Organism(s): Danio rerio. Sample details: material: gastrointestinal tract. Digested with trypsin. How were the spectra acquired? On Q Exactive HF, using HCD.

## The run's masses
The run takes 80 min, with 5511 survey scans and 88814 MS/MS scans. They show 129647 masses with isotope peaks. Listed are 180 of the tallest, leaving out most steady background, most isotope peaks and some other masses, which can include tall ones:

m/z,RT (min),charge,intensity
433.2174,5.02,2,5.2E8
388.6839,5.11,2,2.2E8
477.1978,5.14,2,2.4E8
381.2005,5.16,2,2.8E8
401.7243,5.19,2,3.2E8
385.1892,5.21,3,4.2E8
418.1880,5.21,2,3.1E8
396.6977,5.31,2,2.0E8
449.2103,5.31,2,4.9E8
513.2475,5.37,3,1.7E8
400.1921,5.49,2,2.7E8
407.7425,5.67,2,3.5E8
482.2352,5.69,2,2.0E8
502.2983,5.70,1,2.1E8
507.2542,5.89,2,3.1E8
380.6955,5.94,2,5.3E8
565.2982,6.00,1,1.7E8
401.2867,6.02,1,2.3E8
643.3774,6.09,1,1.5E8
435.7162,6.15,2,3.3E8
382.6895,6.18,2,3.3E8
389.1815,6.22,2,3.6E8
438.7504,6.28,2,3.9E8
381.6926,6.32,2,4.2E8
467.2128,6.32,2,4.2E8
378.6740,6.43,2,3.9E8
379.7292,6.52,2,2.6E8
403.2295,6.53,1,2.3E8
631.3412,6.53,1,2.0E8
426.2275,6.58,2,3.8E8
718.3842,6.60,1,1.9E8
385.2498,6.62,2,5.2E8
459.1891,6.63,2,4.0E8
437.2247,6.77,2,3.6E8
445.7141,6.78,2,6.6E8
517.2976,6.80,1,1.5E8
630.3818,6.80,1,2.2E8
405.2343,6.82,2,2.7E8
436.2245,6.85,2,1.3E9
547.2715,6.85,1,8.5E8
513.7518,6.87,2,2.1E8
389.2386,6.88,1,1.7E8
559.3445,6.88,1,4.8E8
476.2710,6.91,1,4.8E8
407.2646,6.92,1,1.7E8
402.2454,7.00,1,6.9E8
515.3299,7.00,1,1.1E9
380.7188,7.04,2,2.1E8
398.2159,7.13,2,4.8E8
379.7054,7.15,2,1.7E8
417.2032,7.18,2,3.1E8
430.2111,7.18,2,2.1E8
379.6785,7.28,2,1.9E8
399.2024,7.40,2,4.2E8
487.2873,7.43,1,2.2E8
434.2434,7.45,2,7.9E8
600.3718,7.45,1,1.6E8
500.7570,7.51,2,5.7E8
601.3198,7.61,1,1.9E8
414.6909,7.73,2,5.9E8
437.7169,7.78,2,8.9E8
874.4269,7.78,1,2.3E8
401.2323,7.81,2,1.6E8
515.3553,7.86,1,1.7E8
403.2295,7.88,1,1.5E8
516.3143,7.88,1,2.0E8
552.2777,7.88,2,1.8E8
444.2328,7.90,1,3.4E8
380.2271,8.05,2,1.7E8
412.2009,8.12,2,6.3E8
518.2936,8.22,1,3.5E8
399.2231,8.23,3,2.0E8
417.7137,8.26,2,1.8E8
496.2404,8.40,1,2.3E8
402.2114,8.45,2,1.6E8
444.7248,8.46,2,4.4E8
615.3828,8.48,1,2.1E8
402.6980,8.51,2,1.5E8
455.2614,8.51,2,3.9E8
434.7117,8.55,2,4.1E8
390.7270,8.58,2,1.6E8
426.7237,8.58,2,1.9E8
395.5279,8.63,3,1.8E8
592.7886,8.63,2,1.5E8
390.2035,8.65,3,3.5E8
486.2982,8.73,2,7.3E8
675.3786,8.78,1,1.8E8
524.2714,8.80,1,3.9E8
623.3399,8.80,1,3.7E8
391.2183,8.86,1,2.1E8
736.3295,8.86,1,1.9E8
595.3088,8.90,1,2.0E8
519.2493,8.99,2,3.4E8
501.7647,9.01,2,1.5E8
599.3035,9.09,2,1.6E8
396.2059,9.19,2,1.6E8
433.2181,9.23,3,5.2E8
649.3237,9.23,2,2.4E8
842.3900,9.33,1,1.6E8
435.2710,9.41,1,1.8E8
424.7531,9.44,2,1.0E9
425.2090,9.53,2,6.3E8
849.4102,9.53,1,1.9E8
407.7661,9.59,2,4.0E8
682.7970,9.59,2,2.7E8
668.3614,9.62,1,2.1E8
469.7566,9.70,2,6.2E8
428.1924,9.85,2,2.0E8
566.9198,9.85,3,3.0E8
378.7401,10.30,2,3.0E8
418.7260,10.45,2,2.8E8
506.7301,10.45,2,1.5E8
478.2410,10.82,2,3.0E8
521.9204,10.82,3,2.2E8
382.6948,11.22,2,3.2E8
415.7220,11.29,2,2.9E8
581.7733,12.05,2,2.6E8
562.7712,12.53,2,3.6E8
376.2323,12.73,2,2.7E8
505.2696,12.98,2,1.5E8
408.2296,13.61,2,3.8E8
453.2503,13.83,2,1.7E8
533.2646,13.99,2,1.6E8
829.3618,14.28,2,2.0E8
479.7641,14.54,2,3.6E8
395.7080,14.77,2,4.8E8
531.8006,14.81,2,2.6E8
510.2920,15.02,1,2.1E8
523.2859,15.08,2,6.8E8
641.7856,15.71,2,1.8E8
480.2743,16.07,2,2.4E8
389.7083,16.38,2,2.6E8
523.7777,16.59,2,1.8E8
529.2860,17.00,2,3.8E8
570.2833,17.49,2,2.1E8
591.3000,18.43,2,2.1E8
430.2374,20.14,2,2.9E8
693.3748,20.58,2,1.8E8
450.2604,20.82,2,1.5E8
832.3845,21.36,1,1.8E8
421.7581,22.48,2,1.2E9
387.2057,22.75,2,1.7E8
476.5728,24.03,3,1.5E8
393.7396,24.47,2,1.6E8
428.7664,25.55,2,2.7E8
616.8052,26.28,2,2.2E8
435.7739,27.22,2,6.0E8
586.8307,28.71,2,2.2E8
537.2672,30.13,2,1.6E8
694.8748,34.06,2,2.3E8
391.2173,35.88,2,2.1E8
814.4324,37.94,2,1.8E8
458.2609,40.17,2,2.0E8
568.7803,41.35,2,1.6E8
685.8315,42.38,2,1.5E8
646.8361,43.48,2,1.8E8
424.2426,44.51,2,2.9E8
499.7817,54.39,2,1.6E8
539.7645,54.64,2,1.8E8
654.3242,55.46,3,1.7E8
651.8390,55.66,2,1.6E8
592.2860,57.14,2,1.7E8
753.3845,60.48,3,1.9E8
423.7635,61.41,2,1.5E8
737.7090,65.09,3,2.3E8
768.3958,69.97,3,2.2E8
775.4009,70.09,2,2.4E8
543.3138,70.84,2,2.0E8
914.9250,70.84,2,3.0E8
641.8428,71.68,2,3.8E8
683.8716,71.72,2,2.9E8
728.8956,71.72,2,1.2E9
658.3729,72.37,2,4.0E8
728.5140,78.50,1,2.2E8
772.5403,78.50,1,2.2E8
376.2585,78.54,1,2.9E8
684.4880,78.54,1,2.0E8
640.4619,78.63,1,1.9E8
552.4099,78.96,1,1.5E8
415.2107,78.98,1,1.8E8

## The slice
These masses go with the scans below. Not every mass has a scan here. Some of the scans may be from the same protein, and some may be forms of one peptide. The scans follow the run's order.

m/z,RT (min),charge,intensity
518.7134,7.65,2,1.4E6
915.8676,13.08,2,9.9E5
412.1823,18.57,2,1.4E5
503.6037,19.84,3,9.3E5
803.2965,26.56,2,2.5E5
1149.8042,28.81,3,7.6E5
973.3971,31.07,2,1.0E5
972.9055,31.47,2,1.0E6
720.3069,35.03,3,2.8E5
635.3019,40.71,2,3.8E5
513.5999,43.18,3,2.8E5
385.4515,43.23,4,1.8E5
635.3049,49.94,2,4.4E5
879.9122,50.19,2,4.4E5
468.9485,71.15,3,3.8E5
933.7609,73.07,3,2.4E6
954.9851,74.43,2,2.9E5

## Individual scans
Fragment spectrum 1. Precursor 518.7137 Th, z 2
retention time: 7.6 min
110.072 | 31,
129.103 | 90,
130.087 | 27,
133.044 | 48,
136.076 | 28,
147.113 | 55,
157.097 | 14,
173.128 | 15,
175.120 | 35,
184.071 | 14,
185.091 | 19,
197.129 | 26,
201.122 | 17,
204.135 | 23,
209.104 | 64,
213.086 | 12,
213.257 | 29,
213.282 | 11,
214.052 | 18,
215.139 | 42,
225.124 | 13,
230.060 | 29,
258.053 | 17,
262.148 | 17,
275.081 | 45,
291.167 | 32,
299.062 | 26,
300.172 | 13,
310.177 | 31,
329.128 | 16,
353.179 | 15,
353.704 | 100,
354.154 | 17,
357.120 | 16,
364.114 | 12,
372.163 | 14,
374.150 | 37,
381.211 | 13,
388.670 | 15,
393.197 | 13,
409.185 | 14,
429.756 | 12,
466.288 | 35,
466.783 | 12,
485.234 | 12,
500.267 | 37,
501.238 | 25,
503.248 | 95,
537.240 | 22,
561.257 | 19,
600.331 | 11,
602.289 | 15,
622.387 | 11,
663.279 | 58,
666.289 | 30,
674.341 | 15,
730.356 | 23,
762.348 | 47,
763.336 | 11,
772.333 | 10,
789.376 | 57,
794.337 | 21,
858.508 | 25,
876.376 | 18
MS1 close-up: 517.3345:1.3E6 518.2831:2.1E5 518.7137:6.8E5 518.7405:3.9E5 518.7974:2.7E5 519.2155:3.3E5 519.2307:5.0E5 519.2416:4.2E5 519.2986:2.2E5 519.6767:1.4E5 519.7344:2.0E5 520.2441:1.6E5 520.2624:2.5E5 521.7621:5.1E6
Assigned peaks:
y1 +K	147.113
y3 +GS	291.167
y5 +PD	503.248
y6 +C(+57.02)	663.279
y7 +V	762.348
b2 +C(+57.02)N	275.081
b3 +V	374.150
y1-H2O	129.103
y1-NH3	130.087
y5-H2O	485.234
b2-NH3	258.053
b3-NH3	357.120
a1	133.044
Proposed peptides:
1. C(+57.02)NVC(+57.02)PDGSK	secure, 99%

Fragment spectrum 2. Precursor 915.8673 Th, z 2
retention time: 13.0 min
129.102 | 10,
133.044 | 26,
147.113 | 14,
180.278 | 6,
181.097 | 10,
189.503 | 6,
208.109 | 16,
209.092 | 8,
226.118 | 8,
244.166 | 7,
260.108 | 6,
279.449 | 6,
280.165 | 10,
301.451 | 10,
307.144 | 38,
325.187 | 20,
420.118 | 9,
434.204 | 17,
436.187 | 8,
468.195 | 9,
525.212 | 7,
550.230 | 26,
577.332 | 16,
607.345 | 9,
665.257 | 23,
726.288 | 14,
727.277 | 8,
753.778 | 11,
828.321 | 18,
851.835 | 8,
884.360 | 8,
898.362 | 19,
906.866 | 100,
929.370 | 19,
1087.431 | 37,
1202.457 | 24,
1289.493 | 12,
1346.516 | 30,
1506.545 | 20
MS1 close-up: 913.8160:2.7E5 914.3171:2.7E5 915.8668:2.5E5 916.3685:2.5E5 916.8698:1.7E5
Assigned peaks:
y1 +K	147.113
y2 +C(+57.02)	307.144
y3 +E	436.187
y4 +N	550.230
y5 +D	665.257
y6 +Y	828.321
y7 +T	929.370
y9 +GT	1087.431
y10 +D	1202.457
y11 +S	1289.493
y12 +G	1346.516
y13 +C(+57.02)	1506.545
y13++	753.778
y15++ +PV	851.835
b2 +QP	226.118
b3 +V	325.187
y1-H2O	129.102
b2-H2O	208.109
b2-NH3	209.092
b4-NH3	468.195
b5-NH3	525.212
b7-H2O	726.288
b7-NH3	727.277
b9-H2O	884.360
precursor-H2O++	906.866
int VC(+57.02)	260.108
int C(+57.02)GSD	420.118
imm. C(cam)	133.044
Proposed peptides:
1. QPVC(+57.02)GSDGTTYDNEC(+57.02)K	secure, 99%

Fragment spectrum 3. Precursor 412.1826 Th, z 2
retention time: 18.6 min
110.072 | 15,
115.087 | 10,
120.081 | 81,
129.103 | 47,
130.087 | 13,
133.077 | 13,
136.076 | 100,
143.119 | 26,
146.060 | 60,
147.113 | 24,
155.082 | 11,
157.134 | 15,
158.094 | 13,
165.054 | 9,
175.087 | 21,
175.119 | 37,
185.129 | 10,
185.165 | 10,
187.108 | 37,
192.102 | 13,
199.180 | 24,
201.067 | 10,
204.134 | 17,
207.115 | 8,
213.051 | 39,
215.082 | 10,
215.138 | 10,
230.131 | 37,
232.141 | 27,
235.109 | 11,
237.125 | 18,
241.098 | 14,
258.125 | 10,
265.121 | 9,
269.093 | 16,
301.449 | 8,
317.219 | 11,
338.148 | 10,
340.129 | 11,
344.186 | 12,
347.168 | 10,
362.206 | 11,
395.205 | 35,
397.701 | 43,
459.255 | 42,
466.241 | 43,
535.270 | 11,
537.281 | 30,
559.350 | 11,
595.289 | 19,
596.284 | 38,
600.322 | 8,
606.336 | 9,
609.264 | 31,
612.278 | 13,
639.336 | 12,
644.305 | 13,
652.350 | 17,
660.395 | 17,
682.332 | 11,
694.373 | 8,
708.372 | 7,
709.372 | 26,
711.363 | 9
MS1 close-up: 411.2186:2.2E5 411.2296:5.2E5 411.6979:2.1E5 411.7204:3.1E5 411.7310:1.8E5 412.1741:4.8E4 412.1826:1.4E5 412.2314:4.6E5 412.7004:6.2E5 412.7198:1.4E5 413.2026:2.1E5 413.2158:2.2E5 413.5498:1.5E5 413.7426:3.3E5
Assigned peaks:
y1 +R	175.119
y2 +G	232.141
y3 +D	347.168
y5 +FD	609.264
y1-NH3	158.094
a2	187.108
imm. F	120.081
Proposed peptides:
1. DVFDDGR	probable, 90%

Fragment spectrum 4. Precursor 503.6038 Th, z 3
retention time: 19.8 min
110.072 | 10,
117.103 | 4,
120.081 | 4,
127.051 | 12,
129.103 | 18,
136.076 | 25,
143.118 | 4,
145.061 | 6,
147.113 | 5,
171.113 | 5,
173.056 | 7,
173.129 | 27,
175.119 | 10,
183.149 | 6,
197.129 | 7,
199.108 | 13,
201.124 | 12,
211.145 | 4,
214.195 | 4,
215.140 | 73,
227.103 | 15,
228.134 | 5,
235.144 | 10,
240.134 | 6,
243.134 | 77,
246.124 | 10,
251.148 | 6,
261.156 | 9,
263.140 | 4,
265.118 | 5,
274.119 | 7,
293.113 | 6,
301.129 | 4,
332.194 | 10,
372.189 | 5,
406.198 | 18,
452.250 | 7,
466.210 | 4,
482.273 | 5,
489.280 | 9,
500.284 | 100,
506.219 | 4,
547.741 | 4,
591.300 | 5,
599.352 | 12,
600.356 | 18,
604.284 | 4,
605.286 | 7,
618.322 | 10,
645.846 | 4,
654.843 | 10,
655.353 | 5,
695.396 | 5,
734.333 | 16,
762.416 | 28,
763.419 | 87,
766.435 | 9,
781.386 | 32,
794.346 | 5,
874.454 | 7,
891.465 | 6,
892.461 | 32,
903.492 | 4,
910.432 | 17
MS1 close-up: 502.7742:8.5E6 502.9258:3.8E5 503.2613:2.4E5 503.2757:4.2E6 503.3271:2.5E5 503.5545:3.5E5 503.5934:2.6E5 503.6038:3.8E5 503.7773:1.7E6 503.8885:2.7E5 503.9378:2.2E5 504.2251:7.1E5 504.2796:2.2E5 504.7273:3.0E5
Assigned peaks:
y1 +R	175.119
y6	695.396
y7 +A	766.435
y8 +H	903.492
y8++	452.250
y11++ +EYL	654.843
b2 +TV	201.124
b6++	372.189
y9-NH3++	500.284
y11-H2O++	645.846
a2	173.129
imm. H	110.072
imm. Y	136.076
Proposed peptides:
1. TVEYLHAQGVVHR	probable, 90%
Probable second peptide in the scan: IEYVPAAGGK, charge 2, m/z 502.77; its peaks: y1 147.113, b2 243.134, y3 261.156, y4 332.194, b3 406.198, y7 599.352, y8 762.416, y9 891.465

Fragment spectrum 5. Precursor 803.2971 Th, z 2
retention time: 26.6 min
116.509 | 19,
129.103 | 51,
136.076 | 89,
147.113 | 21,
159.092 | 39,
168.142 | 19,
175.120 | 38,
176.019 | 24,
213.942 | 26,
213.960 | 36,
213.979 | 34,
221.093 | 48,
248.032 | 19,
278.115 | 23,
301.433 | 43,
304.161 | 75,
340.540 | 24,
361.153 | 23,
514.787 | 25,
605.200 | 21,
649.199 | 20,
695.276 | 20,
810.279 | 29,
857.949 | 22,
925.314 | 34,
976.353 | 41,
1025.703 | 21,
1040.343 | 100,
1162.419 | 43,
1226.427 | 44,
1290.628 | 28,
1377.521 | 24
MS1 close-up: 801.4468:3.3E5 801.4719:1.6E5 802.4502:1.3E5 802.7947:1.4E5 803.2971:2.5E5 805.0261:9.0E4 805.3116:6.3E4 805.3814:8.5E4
Assigned peaks:
y1 +R	175.120
y2 +E	304.161
y5 +M(+15.99)ED	695.276
y6 +D	810.279
y7 +D	925.314
y8 +D	1040.343
y9 +W	1226.427
b2 +YG	221.093
b3 +G	278.115
y8-CH4SO	976.353
y9-NH3++	605.200
y12-CH4SO	1377.521
b4-H2O	361.153
imm. Y	136.076
imm. W	159.092
Proposed peptides:
1. YGGTWDDDM(+15.99)EDER via the M+1 peak	secure, 99%

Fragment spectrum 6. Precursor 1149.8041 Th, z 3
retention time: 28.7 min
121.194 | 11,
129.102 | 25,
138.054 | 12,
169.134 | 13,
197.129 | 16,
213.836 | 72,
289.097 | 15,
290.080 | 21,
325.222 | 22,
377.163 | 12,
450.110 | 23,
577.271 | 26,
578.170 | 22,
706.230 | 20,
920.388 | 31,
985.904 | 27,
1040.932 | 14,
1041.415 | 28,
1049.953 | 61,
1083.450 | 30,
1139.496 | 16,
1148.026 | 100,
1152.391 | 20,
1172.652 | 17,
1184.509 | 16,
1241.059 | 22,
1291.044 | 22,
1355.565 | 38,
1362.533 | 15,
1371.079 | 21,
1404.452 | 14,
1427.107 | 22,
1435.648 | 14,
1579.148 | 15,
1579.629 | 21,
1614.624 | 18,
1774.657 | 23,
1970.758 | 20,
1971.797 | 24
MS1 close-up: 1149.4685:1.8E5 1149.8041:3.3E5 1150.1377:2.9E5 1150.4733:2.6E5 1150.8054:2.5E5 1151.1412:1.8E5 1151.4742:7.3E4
Assigned peaks:
y4	577.271
y7 +NND	920.388
y8 +Y	1083.450
y9 +T	1184.509
y11 +GN	1355.565
y14 +GSD	1614.624
y15 +C(+57.02)	1774.657
y17 +PV	1970.758
y17++	985.904
y18++ +K	1049.953
y20++ +PV	1148.026
y24++	1371.079
y27++ +C(+57.02)QQ	1579.148
b2 +C(+57.02)E	290.080
b3 +C(+57.02)	450.110
b4 +Q	578.170
b5 +Q	706.230
b9	1152.391
y18-H2O++	1040.932
y20-NH3++	1139.496
int PV-CO	169.134
int PV	197.129
int C(+57.02)Q	289.097
int PVK	325.222
Proposed peptides:
1. C(+57.02)EC(+57.02)QQC(+57.02)TGQPVKPVC(+57.02)GSDGNTYNNDC(+57.02)ELR via the M+1 peak	secure, 99%

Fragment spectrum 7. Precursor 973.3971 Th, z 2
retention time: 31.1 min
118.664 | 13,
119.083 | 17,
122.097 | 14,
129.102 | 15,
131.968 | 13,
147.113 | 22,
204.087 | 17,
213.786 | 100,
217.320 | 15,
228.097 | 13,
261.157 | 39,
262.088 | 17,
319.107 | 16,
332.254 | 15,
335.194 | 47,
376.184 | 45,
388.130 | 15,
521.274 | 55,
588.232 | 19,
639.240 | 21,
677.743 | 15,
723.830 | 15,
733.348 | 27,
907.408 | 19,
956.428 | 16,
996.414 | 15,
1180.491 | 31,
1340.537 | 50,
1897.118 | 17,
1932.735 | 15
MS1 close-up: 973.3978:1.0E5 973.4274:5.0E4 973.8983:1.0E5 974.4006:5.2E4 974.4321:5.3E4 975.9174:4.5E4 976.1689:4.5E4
Assigned peaks:
y1 +K	147.113
y2 +N	261.157
y3 +N(+0.98)	376.184
y8	907.408
y10 +SW	1180.491
y11 +C(+57.02)	1340.537
b2 +TC(+57.02)	262.088
b3 +G	319.107
y1-H2O	129.102
b4-H2O	388.130
Proposed peptides:
1. TC(+57.02)GSTVC(+57.02)SWGSQC(+57.02)VN(+0.98)NK	probable, 90%
2. TC(+57.02)GSTVC(+57.02)SWGSQC(+57.02)VNN(+0.98)K	outside chance, 5%
These differ only in where the modification sits.

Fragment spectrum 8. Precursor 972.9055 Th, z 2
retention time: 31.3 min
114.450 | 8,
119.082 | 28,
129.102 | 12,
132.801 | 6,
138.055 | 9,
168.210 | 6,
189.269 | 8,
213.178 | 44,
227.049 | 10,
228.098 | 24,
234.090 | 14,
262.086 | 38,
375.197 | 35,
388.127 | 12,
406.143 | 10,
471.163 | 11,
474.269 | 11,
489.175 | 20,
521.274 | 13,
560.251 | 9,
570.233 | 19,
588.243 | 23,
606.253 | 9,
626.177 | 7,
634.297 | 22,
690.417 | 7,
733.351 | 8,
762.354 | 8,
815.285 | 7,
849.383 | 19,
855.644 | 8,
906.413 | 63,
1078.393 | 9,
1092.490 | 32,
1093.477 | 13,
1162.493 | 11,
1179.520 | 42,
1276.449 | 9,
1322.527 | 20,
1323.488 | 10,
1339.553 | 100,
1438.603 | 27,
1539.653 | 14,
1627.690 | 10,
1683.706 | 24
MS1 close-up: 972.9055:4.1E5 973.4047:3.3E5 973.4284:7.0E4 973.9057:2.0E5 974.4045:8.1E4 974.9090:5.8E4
Relative to scan 7, this peptide measures about 0.98 Da lighter. Shared peaks include scan 7's b2. Moved by the same mass: scan 7's y3 to 375.197, y8 to 906.413, y10 to 1179.520, y11 to 1339.553.
Assigned peaks:
y3 +NNK	375.197
y4 +V	474.269
y5 +C(+57.02)	634.297
y6 +Q	762.354
y7 +S	849.383
y8 +G	906.413
y9 +W	1092.490
y10 +S	1179.520
y11 +C(+57.02)	1339.553
y12 +V	1438.603
y13 +T	1539.653
y15 +GS	1683.706
b2 +TC(+57.02)	262.086
b4 +GS	406.143
b6 +TV	606.253
y1-H2O	129.102
y10-NH3	1162.493
y11-NH3	1322.527
b4-H2O	388.127
b5-H2O	489.175
b6-H2O	588.243
b10-H2O	1078.393
a2	234.090
Proposed peptides:
1. TC(+57.02)GSTVC(+57.02)SWGSQC(+57.02)VNNK	secure, 99%

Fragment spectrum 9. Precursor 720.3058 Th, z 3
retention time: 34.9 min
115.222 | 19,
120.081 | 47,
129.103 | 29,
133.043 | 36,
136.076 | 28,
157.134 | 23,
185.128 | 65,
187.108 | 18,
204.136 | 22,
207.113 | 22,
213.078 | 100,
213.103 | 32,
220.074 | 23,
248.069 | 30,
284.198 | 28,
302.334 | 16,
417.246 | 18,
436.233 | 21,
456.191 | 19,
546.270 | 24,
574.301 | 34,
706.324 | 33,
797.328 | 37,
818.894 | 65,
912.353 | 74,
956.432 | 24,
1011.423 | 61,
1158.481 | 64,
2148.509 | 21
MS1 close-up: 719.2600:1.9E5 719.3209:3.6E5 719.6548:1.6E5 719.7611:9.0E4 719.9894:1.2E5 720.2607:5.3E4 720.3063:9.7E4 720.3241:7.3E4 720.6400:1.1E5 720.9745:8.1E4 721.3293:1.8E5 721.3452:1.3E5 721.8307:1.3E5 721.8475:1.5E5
Assigned peaks:
y2 +GK	204.136
y5 +PLC(+57.02)	574.301
y14++	818.894
b2 +C(+57.02)S	248.069
y1-H2O	129.103
y2-NH3	187.108
a1	133.043
a2	220.074
imm. Y	136.076
Proposed peptides:
1. C(+57.02)SC(+57.02)DPIQC(+57.02)DGTYKPLC(+57.02)GK	uncertain, 60%
2. something else	uncertain, 40%

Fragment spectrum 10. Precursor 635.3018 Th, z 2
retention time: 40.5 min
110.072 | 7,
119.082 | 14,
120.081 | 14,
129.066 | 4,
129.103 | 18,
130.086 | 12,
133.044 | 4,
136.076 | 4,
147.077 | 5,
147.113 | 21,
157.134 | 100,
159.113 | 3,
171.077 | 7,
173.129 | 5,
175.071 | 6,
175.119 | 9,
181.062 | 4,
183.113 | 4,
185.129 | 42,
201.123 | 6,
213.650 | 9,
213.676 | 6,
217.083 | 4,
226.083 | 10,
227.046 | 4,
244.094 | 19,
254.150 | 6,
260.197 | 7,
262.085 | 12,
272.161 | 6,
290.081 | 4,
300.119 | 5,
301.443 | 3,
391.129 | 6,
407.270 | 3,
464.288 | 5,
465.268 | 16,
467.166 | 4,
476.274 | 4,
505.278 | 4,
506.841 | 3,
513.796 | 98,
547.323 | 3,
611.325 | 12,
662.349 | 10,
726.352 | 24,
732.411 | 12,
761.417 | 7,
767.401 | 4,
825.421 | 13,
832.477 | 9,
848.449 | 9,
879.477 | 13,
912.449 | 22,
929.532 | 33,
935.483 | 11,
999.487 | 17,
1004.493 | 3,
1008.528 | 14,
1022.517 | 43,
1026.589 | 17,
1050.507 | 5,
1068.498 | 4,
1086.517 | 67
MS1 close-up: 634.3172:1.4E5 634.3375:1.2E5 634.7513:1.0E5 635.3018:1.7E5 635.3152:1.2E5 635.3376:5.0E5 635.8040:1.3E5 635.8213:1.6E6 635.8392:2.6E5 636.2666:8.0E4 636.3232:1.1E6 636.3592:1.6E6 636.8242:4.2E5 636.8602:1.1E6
Assigned peaks:
y1 +K	147.113
y4 +C(+57.02)VV	505.278
y7 +GAV	732.411
y8 +F	879.477
y9 +E	1008.528
b2 +TC(+57.02)	262.085
b3 +E	391.129
y1-H2O	129.103
y1-NH3	130.086
imm. F	120.081
imm. C(cam)	133.044
Proposed peptides:
1. TC(+57.02)EFGAVC(+57.02)VVK	probable, 90%

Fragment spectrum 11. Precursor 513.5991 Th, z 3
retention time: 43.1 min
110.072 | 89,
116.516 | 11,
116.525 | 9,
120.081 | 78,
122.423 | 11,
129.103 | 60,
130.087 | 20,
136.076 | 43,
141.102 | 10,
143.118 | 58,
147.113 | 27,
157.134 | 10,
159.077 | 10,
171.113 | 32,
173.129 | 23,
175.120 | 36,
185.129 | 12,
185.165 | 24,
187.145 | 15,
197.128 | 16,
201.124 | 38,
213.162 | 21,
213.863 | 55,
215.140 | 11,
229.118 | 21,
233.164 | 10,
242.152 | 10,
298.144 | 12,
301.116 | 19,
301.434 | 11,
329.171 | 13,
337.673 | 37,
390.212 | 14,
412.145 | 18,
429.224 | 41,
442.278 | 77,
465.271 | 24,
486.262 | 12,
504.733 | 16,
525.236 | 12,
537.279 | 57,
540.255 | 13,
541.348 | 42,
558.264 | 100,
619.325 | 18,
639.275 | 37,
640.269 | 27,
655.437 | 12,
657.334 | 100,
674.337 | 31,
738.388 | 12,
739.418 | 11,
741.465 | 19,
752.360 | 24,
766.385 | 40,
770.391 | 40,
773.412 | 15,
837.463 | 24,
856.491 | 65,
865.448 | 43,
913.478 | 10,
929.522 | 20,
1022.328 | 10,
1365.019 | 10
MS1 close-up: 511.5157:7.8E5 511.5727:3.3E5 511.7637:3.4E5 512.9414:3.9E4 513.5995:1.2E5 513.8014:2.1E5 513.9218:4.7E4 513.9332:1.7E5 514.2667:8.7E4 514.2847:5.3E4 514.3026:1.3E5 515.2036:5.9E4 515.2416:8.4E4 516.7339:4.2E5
Assigned peaks:
y1 +R	175.120
y3 +SQ	390.212
y4 +F	537.279
y5 +H	674.337
y5++	337.673
y6 +V	773.412
b5	619.325
b6 +F	766.385
b7 +V	865.448
a7	837.463
imm. H	110.072
imm. F	120.081
imm. Y	136.076
Proposed peptides:
1. IRDYAFVHFSQR	secure, 99%

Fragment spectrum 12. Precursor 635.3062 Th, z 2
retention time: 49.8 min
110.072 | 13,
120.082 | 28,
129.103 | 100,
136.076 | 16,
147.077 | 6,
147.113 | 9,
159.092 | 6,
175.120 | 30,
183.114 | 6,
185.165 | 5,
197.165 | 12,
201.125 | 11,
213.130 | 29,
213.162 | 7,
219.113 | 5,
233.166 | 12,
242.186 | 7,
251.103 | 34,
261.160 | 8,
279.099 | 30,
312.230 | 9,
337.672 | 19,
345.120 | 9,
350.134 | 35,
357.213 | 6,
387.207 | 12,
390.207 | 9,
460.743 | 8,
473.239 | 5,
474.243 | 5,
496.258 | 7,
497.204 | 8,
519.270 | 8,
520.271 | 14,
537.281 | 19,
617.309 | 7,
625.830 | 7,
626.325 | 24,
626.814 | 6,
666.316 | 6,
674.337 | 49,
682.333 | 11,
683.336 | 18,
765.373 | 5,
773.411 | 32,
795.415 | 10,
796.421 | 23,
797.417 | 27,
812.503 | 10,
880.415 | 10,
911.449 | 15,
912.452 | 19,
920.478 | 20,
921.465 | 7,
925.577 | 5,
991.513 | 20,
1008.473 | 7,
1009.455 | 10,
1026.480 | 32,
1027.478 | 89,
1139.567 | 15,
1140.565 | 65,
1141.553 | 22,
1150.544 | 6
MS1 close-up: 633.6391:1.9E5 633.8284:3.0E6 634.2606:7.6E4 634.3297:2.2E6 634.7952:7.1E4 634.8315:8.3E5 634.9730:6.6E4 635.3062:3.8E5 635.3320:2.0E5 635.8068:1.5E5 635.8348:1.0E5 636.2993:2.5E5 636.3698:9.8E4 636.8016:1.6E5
Against scan 11, this peptide measures about 269.18 Da lighter. The peaks in common include scan 11's y1, y3, y4, y5, y5++ and y6. Moved by the same mass: that scan's b6 to 497.204 (b4 here).
Assigned peaks:
y1 +R	175.120
y3 +SQ	390.207
y4 +F	537.281
y5 +H	674.337
y5++	337.672
y6 +V	773.411
y6++	387.207
y7 +F	920.478
y7++	460.743
y8 +A	991.513
y8++	496.258
b2 +DY	279.099
b3 +A	350.134
b4 +F	497.204
b7 +VHF	880.415
y4-H2O	519.270
a2	251.103
imm. H	110.072
imm. F	120.082
imm. Y	136.076
Proposed peptides:
1. DYAFVHFSQR	secure, 99%

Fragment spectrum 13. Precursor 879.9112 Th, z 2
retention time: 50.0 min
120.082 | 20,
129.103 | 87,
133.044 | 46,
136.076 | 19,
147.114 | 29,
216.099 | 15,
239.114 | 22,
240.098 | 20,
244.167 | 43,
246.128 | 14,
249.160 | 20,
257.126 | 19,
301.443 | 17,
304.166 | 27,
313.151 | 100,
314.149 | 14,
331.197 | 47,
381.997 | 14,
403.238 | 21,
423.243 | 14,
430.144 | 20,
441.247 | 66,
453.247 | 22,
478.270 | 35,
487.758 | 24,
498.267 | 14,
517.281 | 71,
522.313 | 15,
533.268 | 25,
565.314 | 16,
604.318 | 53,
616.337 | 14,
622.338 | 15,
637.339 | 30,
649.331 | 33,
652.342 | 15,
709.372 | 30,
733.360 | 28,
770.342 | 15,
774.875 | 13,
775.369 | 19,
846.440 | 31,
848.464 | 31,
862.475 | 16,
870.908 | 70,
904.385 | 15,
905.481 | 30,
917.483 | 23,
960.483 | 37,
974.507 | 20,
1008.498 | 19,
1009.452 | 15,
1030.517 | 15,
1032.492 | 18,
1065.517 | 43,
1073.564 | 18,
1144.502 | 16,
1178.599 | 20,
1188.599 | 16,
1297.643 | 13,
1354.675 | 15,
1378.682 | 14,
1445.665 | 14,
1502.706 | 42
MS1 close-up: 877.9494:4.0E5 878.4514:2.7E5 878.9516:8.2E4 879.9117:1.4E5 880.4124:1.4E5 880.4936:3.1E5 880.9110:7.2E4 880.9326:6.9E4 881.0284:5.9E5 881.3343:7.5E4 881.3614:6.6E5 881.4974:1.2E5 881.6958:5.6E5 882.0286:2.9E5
Assigned peaks:
y1 +K	147.114
y4 +PC(+57.02)L	517.281
y5 +S	604.318
y6 +E	733.360
y7 +L	846.440
y8 +N	960.483
y9 +L	1073.564
y10 +D	1188.599
y12 +PC(+57.02)	1445.665
y13 +G	1502.706
b2 +QQ	257.126
b3 +G	314.149
y1-H2O	129.103
b2-H2O	239.114
b2-NH3	240.098
b9-NH3	1009.452
precursor-H2O++	870.908
int GPC(+57.02)D	430.144
imm. C(cam)	133.044
Proposed peptides:
1. QQGPC(+57.02)DLNLESPC(+57.02)LK	secure, 99%

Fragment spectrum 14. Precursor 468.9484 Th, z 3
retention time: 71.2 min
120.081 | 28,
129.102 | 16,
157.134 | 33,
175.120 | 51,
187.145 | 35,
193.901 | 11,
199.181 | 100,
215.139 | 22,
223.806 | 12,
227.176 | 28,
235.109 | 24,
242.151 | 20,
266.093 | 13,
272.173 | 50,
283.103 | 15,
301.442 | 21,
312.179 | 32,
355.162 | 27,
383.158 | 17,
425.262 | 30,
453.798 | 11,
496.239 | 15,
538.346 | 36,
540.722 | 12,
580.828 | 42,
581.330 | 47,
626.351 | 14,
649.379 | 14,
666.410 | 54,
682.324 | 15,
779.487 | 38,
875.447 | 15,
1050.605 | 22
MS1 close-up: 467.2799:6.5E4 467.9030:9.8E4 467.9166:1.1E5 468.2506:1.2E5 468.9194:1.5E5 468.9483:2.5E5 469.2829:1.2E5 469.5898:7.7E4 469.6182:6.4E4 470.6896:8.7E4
Assigned peaks:
y1 +R	175.120
y2 +H	312.179
y3 +L	425.262
y4 +L	538.346
y5 +Q	666.410
y6 +L	779.487
y9 +GDV	1050.605
b2 +LL	227.176
b6	626.351
y5-NH3	649.379
y10-H2O++	580.828
y10-NH3++	581.330
a2	199.181
int LQ	242.151
Proposed peptides:
1. LLQGDVLQLLHR	secure, 99%

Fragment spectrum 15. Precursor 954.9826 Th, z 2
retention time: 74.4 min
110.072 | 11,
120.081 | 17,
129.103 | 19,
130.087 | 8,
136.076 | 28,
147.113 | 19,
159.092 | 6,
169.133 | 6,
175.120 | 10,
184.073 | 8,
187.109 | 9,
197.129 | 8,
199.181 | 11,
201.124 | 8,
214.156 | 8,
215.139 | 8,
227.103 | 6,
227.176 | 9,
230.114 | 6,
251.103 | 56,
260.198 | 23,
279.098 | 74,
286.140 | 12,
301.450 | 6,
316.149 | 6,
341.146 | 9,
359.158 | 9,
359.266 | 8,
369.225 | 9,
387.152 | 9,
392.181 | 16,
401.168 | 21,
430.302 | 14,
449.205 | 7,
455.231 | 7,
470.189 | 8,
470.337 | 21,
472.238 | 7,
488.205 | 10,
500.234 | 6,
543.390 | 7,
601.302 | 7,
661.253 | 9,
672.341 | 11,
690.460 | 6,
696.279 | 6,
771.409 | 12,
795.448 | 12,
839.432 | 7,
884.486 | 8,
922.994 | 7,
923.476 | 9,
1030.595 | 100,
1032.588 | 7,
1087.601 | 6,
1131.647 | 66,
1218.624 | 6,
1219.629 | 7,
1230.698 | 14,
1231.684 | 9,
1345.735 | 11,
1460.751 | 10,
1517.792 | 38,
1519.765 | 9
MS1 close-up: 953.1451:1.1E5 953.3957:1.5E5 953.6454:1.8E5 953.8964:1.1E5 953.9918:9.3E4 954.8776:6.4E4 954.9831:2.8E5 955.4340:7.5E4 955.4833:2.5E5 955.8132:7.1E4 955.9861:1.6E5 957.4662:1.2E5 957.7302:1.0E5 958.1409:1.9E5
Assigned peaks:
y1 +K	147.113
y2 +L	260.198
y3 +V	359.266
y4 +A	430.302
y5 +L	543.390
y6 +F	690.460
y9 +PEN	1030.595
y10 +T	1131.647
y11 +V	1230.698
y12 +D	1345.735
y13 +D	1460.751
y14 +G	1517.792
b2 +DY	279.098
b3 +I	392.181
b4 +G	449.205
y1-H2O	129.103
y1-NH3	130.087
b6-H2O	661.253
a2	251.103
int VT	201.124
int PE	227.103
int IGD	286.140
int DVT	316.149
int PEN	341.146
int GDDV	387.152
int IGDD	401.168
int PENFL	601.302
int PENFLA	672.341
imm. F	120.081
imm. Y	136.076
Proposed peptides:
1. DYIGDDVTPENFLAVLK	secure, 99%

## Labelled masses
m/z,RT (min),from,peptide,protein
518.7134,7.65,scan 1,C(+57.02)NVC(+57.02)PDGSK,agrn
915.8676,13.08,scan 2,QPVC(+57.02)GSDGTTYDNEC(+57.02)K,agrn
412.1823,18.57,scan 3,DVFDDGR,rps6ka3a
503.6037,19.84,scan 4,TVEYLHAQGVVHR,rps6ka3a
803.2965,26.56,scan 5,YGGTWDDDM(+15.99)EDER via the M+1 peak,agrn
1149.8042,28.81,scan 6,C(+57.02)EC(+57.02)QQC(+57.02)TGQPVKPVC(+57.02)GSDGNTYNNDC(+57.02)ELR via the M+1 peak,agrn
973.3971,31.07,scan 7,TC(+57.02)GSTVC(+57.02)SWGSQC(+57.02)VN(+0.98)NK (site uncertain),agrn
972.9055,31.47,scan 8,TC(+57.02)GSTVC(+57.02)SWGSQC(+57.02)VNNK,agrn
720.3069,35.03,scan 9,C(+57.02)SC(+57.02)DPIQC(+57.02)DGTYKPLC(+57.02)GK (uncertain),"agrn, if the peptide is right"
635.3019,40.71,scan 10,TC(+57.02)EFGAVC(+57.02)VVK,agrn
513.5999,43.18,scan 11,IRDYAFVHFSQR,a1cf
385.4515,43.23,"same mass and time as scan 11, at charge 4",IRDYAFVHFSQR,a1cf
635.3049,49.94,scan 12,DYAFVHFSQR,a1cf
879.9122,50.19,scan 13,QQGPC(+57.02)DLNLESPC(+57.02)LK,agrn
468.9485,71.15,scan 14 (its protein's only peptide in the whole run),LLQGDVLQLLHR,ncapg (rests on one peptide)
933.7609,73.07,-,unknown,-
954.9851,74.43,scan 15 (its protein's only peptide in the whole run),DYIGDDVTPENFLAVLK,lgmn (rests on one peptide)

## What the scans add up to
- Scans 1, 2, 5, 6, 7, 8, 10 and 13: 7 peptides of Agrin (agrn, A0A8M9PKT2). These scans cover residues 461-475, 477-487, 571-586, 608-653, 695-707 and 882-890 of its 2056 residues. Scan 9 may belong here too.
- Scans 3 and 4: 2 peptides of Ribosomal protein S6 kinase (rps6ka3a, A0A0R4ID09). These scans cover residues 474-480 and 519-531 of its 733 residues.
- Scans 11 and 12: 2 peptides of APOBEC1 complementation factor (a1cf, A0AB32TZ00). These scans cover residues 265-276 of its 594 residues.